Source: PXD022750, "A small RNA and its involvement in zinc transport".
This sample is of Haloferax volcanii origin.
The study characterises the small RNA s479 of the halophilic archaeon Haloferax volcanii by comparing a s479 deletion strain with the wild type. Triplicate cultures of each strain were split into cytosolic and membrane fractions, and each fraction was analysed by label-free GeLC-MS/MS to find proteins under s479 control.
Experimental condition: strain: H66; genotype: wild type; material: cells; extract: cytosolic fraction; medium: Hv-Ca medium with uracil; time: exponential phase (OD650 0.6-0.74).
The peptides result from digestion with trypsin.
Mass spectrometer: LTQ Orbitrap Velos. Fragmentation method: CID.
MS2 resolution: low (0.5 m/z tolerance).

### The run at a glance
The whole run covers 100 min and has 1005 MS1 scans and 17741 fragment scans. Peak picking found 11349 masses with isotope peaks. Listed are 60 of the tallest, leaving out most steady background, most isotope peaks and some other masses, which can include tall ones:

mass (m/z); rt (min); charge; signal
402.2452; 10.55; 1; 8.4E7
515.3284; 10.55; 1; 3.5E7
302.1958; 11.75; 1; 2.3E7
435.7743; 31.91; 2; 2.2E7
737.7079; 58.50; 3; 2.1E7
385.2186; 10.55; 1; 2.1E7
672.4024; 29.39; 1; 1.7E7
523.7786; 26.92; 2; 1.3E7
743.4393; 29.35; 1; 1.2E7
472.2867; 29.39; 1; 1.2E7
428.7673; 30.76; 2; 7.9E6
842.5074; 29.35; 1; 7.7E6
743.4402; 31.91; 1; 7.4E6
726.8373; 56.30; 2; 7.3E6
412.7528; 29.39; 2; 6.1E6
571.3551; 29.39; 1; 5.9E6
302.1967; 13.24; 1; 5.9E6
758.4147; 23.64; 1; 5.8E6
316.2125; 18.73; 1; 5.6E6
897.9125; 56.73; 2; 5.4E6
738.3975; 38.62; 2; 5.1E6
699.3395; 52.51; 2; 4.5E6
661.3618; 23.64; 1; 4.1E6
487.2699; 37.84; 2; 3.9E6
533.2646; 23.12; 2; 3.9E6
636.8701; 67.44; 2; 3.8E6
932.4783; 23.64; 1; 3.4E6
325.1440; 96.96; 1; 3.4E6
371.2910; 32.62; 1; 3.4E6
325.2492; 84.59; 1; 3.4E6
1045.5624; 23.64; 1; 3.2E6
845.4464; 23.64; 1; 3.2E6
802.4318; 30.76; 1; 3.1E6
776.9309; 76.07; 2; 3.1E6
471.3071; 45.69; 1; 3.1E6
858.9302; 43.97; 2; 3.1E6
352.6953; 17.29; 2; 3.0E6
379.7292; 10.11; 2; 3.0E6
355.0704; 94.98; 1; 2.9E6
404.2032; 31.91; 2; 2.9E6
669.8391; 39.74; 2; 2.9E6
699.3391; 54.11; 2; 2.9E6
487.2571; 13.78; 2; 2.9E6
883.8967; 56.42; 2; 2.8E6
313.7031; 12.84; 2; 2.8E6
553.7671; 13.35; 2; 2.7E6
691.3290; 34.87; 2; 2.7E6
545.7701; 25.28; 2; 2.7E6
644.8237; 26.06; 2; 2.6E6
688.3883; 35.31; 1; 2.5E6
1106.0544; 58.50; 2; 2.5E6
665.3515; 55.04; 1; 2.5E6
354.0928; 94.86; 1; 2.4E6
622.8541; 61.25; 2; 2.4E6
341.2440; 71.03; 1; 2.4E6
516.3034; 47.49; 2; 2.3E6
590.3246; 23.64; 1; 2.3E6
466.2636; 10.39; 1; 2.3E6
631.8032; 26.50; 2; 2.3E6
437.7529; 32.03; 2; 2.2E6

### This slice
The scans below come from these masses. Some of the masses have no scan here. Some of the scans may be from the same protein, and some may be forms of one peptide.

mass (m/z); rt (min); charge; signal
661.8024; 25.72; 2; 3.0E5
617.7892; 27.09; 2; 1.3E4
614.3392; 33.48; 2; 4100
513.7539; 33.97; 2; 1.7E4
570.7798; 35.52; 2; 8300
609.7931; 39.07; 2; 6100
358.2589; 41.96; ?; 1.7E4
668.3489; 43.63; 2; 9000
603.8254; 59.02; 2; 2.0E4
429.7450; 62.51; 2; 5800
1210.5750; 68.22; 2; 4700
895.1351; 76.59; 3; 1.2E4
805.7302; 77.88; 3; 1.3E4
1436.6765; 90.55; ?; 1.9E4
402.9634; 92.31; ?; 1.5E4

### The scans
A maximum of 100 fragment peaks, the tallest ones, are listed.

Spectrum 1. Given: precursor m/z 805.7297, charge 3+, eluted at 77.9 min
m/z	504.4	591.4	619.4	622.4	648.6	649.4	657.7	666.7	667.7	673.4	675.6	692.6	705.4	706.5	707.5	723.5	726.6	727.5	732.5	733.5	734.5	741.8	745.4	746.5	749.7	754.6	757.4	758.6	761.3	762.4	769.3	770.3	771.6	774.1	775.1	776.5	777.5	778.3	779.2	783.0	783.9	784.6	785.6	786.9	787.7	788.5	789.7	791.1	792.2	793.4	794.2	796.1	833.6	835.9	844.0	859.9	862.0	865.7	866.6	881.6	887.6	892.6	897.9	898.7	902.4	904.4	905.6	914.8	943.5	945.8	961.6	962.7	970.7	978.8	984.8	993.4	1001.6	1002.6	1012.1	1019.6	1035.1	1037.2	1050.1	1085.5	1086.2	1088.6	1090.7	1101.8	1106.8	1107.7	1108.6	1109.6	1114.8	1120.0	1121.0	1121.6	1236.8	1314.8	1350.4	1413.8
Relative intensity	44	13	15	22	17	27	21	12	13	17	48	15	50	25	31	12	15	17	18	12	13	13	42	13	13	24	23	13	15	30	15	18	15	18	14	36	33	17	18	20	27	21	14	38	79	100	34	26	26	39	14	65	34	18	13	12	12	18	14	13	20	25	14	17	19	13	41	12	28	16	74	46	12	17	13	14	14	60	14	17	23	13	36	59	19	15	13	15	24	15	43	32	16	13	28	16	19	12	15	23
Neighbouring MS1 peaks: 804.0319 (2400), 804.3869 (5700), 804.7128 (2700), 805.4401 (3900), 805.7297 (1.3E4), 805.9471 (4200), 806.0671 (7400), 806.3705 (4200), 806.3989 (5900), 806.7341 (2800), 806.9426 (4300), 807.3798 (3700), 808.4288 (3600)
Suggested sequence: VQETWLDEIEAVDVDDQLAAR (0.90)
Source protein: Hydroxymethylglutaryl-CoA synthase (hmgB, D4GWR6)
Assigned peaks: {"y(6)": 673.4, "y(7)": 788.5, "y(8)": 887.6, "y(9)": 1002.6, "b(6)": 757.4, "b(10)²⁺": 622.4, "b(11)": 1314.8, "b(12)": 1413.8, "b(12)²⁺": 707.5, "b(17)²⁺": 993.4, "b(18)²⁺": 1050.1, "b(19)²⁺": 1085.5, "b(20)²⁺": 1121.0, "b(6) 13C": 758.6, "y(7) 13C": 789.7}

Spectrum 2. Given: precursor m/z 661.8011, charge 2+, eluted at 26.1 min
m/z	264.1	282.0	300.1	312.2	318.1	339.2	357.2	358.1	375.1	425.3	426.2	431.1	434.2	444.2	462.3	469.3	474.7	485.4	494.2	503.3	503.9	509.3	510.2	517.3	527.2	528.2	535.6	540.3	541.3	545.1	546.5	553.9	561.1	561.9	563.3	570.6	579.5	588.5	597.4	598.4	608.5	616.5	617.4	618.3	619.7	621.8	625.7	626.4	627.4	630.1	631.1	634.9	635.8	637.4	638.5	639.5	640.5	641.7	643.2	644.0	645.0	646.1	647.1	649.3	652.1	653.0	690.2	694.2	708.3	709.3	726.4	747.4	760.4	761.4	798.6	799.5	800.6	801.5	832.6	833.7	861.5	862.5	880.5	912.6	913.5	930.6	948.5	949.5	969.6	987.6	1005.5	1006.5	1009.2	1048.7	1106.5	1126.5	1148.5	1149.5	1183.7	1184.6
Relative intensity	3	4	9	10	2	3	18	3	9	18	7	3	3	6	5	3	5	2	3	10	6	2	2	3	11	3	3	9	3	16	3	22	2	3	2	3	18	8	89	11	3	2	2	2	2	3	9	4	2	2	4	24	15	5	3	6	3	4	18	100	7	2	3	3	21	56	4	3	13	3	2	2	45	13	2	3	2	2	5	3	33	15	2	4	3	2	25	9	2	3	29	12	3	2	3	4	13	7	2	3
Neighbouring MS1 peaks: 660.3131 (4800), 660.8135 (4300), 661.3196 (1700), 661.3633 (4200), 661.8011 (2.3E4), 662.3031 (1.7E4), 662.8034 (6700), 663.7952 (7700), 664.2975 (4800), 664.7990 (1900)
Suggested sequence: [Acetyl]-SSTGSTYGDIHR (0.99)
Source protein: Uncharacterized protein (FQA18_17550, A0A6C0US78)
Assigned peaks: {"y(2)": 312.2, "y(3)": 425.3, "y(4)": 540.3, "y(5)": 597.4, "y(6)": 760.4, "y(7)": 861.5, "y(8)": 948.5, "y(9)": 1005.5, "y(9)²⁺": 503.3, "y(10)": 1106.5, "y(10)²⁺": 553.9, "b(3)": 318.1, "b(4)": 375.1, "b(5)": 462.3, "b(6)": 563.3, "b(7)": 726.4, "b(11)": 1148.5, "y(8)-H2O": 930.6, "y(9)-H2O": 987.6, "y(11)-H2O²⁺": 588.5, "b(3)-H2O": 300.1, "b(4)-H2O": 357.2, "b(5)-H2O": 444.2, "b(7)-H2O": 708.3, "b(9)-H2O": 880.5, "a(5)": 434.2, "precursor-H2O²⁺": 653.0, "b(4)-H2O 13C": 358.1, "y(3) 13C": 426.2, "y(4) 13C": 541.3, "y(5) 13C": 598.4, "b(7)-H2O 13C": 709.3, "y(6) 13C": 761.4, "y(7) 13C": 862.5, "y(8) 13C": 949.5, "y(9) 13C": 1006.5, "b(11) 13C": 1149.5}

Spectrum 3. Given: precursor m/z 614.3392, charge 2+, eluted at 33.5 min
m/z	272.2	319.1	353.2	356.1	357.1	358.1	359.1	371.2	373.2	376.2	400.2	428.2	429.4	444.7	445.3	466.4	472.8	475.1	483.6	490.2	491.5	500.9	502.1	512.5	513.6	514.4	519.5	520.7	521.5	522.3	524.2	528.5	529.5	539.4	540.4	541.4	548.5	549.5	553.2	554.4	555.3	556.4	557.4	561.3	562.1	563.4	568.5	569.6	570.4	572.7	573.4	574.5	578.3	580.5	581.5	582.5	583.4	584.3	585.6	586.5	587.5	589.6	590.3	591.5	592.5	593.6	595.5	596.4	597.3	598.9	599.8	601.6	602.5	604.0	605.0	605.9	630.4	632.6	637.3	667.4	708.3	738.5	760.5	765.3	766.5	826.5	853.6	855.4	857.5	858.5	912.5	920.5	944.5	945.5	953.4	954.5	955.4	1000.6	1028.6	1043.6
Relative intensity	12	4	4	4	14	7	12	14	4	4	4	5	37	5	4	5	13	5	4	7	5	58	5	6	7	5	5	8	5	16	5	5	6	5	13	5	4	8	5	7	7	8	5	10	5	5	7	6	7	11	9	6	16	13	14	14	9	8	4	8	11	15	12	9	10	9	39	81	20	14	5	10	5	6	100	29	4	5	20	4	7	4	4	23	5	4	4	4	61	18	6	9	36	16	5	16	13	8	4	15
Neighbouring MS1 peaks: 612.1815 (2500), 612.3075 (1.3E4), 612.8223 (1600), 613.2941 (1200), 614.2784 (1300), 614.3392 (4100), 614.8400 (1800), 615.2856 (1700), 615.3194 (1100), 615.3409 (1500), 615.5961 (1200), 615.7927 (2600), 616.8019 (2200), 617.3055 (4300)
Suggested sequence: IAVSPQAADISR (0.99)
Source protein: Triosephosphate isomerase (tpiA, A0A558GCR4)
Assigned peaks: {"y(4)": 490.2, "y(5)": 561.3, "y(7)": 760.5, "y(8)": 857.5, "y(8)²⁺": 429.4, "y(9)": 944.5, "y(9)²⁺": 472.8, "y(10)": 1043.6, "y(10)²⁺": 522.3, "b(4)": 371.2, "b(6)": 596.4, "b(7)": 667.4, "b(8)": 738.5, "b(9)": 853.6, "b(4)-H2O": 353.2, "b(6)-H2O": 578.3, "precursor-H2O²⁺": 605.0, "b(6) 13C": 597.3, "y(8) 13C": 858.5, "y(9) 13C": 945.5}

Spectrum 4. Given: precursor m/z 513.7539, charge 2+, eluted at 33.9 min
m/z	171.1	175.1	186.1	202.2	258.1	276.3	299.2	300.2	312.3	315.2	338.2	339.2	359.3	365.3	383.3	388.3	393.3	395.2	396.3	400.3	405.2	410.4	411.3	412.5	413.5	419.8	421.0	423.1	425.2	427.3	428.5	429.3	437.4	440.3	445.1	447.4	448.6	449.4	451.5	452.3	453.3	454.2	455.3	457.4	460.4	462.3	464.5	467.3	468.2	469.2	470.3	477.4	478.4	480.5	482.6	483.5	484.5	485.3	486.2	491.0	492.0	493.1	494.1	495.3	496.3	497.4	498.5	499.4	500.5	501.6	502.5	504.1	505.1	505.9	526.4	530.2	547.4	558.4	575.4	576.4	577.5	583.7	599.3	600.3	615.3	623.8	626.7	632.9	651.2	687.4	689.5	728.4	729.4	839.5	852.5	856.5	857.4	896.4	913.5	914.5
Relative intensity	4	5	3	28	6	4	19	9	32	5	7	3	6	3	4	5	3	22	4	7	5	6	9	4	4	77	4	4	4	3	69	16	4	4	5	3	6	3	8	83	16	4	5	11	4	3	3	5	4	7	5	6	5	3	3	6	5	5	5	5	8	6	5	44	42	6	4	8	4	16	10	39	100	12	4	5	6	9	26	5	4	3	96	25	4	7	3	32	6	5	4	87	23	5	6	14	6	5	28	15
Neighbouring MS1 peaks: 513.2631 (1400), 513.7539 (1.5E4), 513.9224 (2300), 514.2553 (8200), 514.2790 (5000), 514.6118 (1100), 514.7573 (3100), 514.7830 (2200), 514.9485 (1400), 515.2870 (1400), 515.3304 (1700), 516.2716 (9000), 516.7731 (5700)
Suggested sequence: LGQEFGGYR (0.99)
Source protein: Fumarate hydratase class II (fumC, A0A8T5CSQ5)
Assigned peaks: {"y(1)": 175.1, "y(2)": 338.2, "y(3)": 395.2, "y(4)": 452.3, "y(5)": 599.3, "y(6)": 728.4, "y(7)": 856.5, "y(8)": 913.5, "y(8)²⁺": 457.4, "b(2)": 171.1, "b(3)": 299.2, "b(5)": 575.4, "b(8)": 852.5, "y(8)-NH3": 896.4, "b(4)-NH3": 411.3, "b(6)-NH3": 615.3, "precursor-H2O²⁺": 505.1, "y(3) 13C": 396.3, "y(4) 13C": 453.3, "b(5) 13C": 576.4, "y(5) 13C": 600.3, "y(6) 13C": 729.4, "y(7) 13C": 857.4, "y(8) 13C": 914.5}

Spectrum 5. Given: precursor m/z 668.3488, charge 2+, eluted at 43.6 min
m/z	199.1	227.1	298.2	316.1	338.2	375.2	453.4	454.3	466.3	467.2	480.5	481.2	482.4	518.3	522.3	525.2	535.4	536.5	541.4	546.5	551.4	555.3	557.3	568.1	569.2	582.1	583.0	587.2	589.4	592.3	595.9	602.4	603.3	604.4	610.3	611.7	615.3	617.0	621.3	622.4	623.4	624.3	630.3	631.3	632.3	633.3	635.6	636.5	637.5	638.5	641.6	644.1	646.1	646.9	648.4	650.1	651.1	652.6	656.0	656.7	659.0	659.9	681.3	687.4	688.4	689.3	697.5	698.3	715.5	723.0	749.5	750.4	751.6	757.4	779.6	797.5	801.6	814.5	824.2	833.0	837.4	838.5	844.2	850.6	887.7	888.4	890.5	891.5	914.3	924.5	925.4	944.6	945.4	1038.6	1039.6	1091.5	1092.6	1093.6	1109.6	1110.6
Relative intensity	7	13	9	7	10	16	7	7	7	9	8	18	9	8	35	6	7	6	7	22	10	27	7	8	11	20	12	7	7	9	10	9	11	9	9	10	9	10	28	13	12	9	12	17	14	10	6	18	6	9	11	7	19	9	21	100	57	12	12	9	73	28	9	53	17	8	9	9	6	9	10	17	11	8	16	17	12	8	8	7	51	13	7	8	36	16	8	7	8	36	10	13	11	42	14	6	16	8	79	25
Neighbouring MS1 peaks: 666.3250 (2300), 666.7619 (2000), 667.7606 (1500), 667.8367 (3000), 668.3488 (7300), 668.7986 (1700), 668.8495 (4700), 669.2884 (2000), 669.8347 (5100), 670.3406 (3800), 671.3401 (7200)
Suggested sequence: LLANSSEVFAER (0.99)
Source protein: Fumarate hydratase class II (fumC, A0A8T5CSQ5)
Assigned peaks: {"y(3)": 375.2, "y(4)": 522.3, "y(5)": 621.3, "y(6)": 750.4, "y(7)": 837.4, "y(8)": 924.5, "y(9)": 1038.6, "y(10)": 1109.6, "y(10)²⁺": 555.3, "b(2)": 227.1, "b(3)": 298.2, "b(7)": 715.5, "b(8)": 814.5, "y(10)-H2O": 1091.5, "y(10)-NH3": 1092.6, "a(2)": 199.1, "precursor-H2O²⁺": 659.0, "y(5) 13C": 622.4, "y(7) 13C": 838.5, "y(8) 13C": 925.4, "y(9) 13C": 1039.6, "y(10)-NH3 13C": 1093.6, "y(10) 13C": 1110.6}

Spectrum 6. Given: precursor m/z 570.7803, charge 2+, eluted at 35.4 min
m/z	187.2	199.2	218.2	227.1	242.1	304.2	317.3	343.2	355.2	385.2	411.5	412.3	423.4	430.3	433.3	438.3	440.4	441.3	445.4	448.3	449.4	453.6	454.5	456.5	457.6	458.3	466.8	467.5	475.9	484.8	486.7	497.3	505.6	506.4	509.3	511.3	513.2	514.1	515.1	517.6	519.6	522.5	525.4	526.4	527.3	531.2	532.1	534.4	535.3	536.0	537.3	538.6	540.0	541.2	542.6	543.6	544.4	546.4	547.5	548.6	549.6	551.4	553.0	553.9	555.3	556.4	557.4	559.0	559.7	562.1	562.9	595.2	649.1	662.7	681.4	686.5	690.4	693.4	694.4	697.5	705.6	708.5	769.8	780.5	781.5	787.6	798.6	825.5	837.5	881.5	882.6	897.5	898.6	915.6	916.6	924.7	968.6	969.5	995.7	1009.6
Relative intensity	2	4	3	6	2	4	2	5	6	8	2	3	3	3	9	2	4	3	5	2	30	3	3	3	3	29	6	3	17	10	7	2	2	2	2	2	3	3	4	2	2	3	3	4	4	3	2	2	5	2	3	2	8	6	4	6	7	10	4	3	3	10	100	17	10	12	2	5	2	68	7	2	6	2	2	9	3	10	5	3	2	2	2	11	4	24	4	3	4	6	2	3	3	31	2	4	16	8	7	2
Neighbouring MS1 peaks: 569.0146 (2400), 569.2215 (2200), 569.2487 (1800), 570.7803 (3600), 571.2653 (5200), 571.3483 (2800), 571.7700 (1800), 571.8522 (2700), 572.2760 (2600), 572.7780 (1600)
Suggested sequence: ATSTSFLEER (0.99)
Source protein: DUF3054 domain-containing protein (JK351_16185, A0A8T5D3T3)
Assigned peaks: {"y(2)": 304.2, "y(3)": 433.3, "y(4)": 546.4, "y(5)": 693.4, "y(6)": 780.5, "y(7)": 881.5, "y(8)": 968.6, "y(8)²⁺": 484.8, "b(5)": 448.3, "b(7)": 708.5, "b(8)": 837.5, "y(8)-H2O²⁺": 475.9, "b(4)-H2O": 343.2, "b(5)-H2O": 430.3, "b(7)-H2O": 690.4, "precursor-H2O²⁺": 562.1, "y(4) 13C": 547.5, "y(5) 13C": 694.4, "y(6) 13C": 781.5, "y(7) 13C": 882.6, "y(8) 13C": 969.5}

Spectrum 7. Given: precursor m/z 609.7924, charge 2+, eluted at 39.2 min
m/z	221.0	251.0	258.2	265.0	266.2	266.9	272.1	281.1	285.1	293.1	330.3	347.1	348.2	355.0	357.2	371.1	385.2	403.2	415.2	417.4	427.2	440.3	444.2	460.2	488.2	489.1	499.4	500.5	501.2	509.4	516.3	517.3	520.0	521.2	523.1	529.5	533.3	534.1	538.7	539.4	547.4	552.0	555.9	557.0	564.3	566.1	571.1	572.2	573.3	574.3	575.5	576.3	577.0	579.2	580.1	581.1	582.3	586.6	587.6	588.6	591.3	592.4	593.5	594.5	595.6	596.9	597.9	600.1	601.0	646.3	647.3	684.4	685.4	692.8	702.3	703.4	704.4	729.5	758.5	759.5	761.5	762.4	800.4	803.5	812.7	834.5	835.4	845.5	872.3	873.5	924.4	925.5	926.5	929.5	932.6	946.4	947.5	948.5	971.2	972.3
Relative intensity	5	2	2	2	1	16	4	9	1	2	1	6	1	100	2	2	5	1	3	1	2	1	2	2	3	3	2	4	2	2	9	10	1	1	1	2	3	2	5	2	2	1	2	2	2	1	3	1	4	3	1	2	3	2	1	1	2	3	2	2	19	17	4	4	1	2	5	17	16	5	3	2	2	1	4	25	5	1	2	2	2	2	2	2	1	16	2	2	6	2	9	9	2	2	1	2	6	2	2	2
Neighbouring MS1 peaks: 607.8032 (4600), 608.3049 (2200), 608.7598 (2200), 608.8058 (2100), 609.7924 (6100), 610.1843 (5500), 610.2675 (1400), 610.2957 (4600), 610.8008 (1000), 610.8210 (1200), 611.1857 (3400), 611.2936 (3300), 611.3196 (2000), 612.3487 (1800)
Suggested sequence: AAEIMGEGIGDR (0.99)
Source protein: Fumarate hydratase class II (fumC, A0A8T5CSQ5)
Assigned peaks: {"y(4)": 460.2, "y(5)": 517.3, "y(6)": 646.3, "y(7)": 703.4, "y(8)": 834.5, "y(9)": 947.5, "b(4)": 385.2, "b(5)": 516.3, "b(6)": 573.3, "b(7)": 702.3, "y(7)-H2O": 685.4, "a(5)": 488.2, "y(7) 13C": 704.4, "y(8) 13C": 835.4, "y(9) 13C": 948.5}

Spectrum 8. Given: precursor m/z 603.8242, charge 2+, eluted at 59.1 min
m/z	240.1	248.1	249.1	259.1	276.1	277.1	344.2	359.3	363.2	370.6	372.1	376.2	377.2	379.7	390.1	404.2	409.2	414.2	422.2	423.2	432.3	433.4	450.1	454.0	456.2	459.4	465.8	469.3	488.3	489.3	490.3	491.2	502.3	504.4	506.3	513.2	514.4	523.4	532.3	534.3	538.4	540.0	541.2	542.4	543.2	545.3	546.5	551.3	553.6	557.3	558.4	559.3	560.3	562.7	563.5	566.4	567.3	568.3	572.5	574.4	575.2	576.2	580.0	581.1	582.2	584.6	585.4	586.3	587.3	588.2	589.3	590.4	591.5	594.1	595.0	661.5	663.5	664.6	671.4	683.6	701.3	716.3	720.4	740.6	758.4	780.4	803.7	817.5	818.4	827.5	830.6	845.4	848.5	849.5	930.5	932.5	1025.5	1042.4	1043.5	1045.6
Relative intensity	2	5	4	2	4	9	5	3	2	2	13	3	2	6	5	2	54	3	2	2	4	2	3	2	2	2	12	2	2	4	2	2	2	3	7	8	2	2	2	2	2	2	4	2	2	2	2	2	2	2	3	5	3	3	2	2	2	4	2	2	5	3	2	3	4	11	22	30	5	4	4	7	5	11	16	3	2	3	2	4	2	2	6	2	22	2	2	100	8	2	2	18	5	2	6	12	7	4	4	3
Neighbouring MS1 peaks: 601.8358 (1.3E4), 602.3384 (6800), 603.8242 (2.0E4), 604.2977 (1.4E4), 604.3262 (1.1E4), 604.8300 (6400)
Suggested sequence: EFLPDVM[Oxidation]IVK (0.98)
Source protein: Uncharacterized protein (FQA18_17550, A0A6C0US78)
Assigned peaks: {"y(3)": 359.3, "y(4)": 506.3, "y(6)": 720.4, "y(7)": 817.5, "y(7)²⁺": 409.2, "y(8)": 930.5, "y(8)²⁺": 465.8, "b(2)": 277.1, "b(3)": 390.1, "b(6)": 701.3, "b(7)": 848.5, "y(4)-NH3": 489.3, "b(2)-H2O": 259.1, "b(3)-H2O": 372.1, "b(4)-H2O": 469.3, "precursor-H2O²⁺": 595.0, "y(4)-NH3 13C": 490.3, "y(7) 13C": 818.4, "b(7) 13C": 849.5}

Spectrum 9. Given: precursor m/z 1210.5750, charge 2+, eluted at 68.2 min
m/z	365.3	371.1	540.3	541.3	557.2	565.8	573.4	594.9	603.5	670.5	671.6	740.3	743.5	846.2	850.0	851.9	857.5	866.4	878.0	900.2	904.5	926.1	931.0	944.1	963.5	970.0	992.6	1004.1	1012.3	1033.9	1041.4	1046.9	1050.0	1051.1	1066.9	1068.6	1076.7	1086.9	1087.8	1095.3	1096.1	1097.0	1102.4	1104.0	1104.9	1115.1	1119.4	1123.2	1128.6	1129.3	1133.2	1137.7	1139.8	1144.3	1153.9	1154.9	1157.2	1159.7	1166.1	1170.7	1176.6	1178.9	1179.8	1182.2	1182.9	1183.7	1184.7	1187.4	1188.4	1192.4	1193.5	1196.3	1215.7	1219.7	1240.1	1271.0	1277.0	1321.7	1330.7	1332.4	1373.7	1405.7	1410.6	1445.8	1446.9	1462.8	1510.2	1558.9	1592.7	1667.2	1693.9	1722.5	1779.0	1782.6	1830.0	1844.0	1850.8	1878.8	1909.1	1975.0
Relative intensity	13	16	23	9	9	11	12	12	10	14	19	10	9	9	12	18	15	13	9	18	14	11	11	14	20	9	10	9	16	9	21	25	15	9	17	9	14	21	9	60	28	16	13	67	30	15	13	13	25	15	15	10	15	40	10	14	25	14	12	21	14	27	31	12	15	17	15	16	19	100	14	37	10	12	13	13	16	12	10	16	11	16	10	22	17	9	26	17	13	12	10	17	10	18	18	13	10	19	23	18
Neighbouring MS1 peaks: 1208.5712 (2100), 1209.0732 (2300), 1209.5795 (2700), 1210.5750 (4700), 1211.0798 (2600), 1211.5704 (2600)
Suggested sequence: QVAVDEGYLTEAEADEVLDPEK (0.65); alternatively none of these (0.35)
Source protein: Fumarate hydratase class II (fumC, A0A8T5CSQ5), if the peptide is right
Assigned peaks: {"y(10)": 1144.3, "y(11)": 1215.7, "y(13)": 1445.8, "y(14)": 1558.9, "y(16)": 1779.0, "b(10)": 1076.7, "b(13)": 1405.7, "y(13) 13C": 1446.9}

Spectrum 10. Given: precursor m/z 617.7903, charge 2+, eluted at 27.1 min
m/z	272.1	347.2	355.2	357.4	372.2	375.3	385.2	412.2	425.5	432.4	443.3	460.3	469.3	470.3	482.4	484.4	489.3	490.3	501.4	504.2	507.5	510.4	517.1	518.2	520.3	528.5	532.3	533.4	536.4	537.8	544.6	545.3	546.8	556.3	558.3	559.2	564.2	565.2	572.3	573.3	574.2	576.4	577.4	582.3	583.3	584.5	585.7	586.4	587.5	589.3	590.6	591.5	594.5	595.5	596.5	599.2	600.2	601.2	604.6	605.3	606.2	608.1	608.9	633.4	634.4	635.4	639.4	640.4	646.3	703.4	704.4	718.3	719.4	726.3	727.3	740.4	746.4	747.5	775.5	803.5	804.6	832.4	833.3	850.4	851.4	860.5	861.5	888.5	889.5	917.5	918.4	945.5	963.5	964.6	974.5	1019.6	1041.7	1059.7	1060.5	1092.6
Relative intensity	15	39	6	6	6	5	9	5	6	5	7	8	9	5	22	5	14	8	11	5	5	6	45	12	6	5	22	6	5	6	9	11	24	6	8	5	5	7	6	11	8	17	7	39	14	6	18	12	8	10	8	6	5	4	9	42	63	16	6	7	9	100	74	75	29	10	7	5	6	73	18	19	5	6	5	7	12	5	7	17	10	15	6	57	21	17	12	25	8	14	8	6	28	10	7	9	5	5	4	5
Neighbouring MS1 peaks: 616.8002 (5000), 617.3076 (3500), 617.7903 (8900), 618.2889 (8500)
Against scan 7, the neutral mass is about 16.00 Da heavier. The peaks in common include that scan's b(4), y(4), y(5), y(6) and y(7). Shifted by that mass: scan 7's b(5) to 532.3, b(6) to 589.3, b(7) to 718.3, y(8) to 850.4, y(9) to 963.5.
Suggested sequence: AAEIM[Oxidation]GEGIGDR (0.99)
Source protein: Fumarate hydratase class II (fumC, A0A8T5CSQ5)
Assigned peaks: {"y(3)": 347.2, "y(4)": 460.3, "y(5)": 517.1, "y(6)": 646.3, "y(7)": 703.4, "y(8)": 850.4, "y(9)": 963.5, "y(9)²⁺": 482.4, "y(10)": 1092.6, "y(10)²⁺": 546.8, "y(11)²⁺": 582.3, "b(3)": 272.1, "b(4)": 385.2, "b(5)": 532.3, "b(6)": 589.3, "b(7)": 718.3, "b(8)": 775.5, "b(9)": 888.5, "b(11)": 1060.5, "y(4)-NH3": 443.3, "y(8)-H2O": 832.4, "a(5)": 504.2, "y(5) 13C": 518.2, "b(5) 13C": 533.4, "y(7) 13C": 704.4, "b(7) 13C": 719.4, "y(8) 13C": 851.4, "b(9) 13C": 889.5, "y(9) 13C": 964.6}

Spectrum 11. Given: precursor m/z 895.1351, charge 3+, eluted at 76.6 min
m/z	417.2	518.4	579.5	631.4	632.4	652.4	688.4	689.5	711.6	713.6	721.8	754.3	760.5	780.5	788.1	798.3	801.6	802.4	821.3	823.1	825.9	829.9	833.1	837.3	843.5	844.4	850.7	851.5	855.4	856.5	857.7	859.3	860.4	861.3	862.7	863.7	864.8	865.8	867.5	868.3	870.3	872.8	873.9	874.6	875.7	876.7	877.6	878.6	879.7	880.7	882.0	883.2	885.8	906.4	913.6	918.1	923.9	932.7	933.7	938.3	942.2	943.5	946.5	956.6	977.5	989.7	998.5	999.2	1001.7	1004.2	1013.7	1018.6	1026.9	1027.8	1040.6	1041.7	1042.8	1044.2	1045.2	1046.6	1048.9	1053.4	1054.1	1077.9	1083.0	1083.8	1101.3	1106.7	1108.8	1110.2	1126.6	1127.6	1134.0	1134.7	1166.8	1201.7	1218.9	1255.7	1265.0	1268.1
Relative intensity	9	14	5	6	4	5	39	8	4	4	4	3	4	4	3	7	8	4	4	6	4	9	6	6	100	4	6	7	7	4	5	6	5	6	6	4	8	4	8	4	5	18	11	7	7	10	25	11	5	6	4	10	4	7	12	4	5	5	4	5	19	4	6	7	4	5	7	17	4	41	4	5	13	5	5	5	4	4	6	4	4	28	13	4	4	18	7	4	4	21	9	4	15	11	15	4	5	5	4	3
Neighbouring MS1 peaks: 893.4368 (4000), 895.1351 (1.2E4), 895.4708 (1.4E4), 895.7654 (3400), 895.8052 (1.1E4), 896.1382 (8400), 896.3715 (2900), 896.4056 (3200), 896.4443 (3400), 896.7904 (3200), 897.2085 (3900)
Suggested sequence: QVIDAALSSAGLDAEQLEAIGITNQR (0.99)
Source protein: Glycerol kinase (glpK, D4GYI5)
Assigned peaks: {"y(3)": 417.2, "y(4)": 518.4, "y(5)": 631.4, "y(6)": 688.4, "y(7)": 801.6, "y(16)²⁺": 864.8, "y(18)²⁺": 943.5, "b(10)": 956.6, "b(12)": 1126.6, "b(19)²⁺": 942.2, "b(21)²⁺": 1026.9, "b(22)²⁺": 1083.8, "b(23)²⁺": 1134.0, "b(8)-H2O": 780.5, "b(9)-H2O": 867.5, "y(6) 13C": 689.5, "y(7) 13C": 802.4, "b(12) 13C": 1127.6}

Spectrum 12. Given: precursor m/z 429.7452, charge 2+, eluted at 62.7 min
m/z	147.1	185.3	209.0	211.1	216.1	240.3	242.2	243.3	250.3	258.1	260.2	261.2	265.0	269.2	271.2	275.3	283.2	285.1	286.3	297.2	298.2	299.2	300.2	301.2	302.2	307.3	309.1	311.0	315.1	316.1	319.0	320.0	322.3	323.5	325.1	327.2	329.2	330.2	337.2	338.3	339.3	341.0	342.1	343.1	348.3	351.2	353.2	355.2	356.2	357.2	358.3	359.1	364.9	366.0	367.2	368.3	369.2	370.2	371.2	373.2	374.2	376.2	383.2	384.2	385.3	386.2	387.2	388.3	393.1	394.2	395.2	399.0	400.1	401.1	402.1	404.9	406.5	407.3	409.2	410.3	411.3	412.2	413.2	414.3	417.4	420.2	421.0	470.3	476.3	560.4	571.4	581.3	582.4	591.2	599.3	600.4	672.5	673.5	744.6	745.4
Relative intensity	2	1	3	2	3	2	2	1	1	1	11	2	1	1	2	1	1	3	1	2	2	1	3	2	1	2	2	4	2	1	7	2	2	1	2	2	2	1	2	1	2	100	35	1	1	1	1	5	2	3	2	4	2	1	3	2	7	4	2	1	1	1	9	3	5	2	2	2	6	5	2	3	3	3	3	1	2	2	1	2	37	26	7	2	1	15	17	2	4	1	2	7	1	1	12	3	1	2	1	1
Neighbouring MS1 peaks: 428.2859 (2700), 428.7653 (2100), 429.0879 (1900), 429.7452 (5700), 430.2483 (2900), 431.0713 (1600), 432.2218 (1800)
Suggested sequence: unidentified

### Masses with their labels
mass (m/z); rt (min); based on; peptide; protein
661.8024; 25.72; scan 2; [Acetyl]-SSTGSTYGDIHR; Uncharacterized protein (A0A6C0US78)
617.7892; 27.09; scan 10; AAEIM[Oxidation]GEGIGDR; fumC
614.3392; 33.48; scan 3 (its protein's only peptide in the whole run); IAVSPQAADISR; tpiA (rests on one peptide)
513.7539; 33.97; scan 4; LGQEFGGYR; fumC
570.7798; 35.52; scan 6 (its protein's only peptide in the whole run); ATSTSFLEER; DUF3054 domain-containing protein (A0A8T5D3T3) (rests on one peptide)
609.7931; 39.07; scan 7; AAEIMGEGIGDR; fumC
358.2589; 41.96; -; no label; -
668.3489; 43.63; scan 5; LLANSSEVFAER; fumC
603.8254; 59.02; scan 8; EFLPDVM[Oxidation]IVK; Uncharacterized protein (A0A6C0US78)
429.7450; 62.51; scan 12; no label; -
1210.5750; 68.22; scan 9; QVAVDEGYLTEAEADEVLDPEK (uncertain); fumC, if the peptide is right
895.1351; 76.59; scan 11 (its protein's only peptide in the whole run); QVIDAALSSAGLDAEQLEAIGITNQR; glpK (rests on one peptide)
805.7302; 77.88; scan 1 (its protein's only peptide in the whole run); VQETWLDEIEAVDVDDQLAAR; hmgB (rests on one peptide)
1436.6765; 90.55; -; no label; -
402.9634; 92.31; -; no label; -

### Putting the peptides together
- Scans 2 and 8: 2 peptides of Uncharacterized protein (FQA18_17550, A0A6C0US78). These scans cover residues 2-13 and 80-89 of its 129 residues.
- Scans 4, 5, 7 and 10: 3 peptides of Fumarate hydratase class II (fumC, A0A8T5CSQ5). These scans cover residues 116-127, 198-206 and 376-387 of its 469 residues. Scan 9 may belong here too.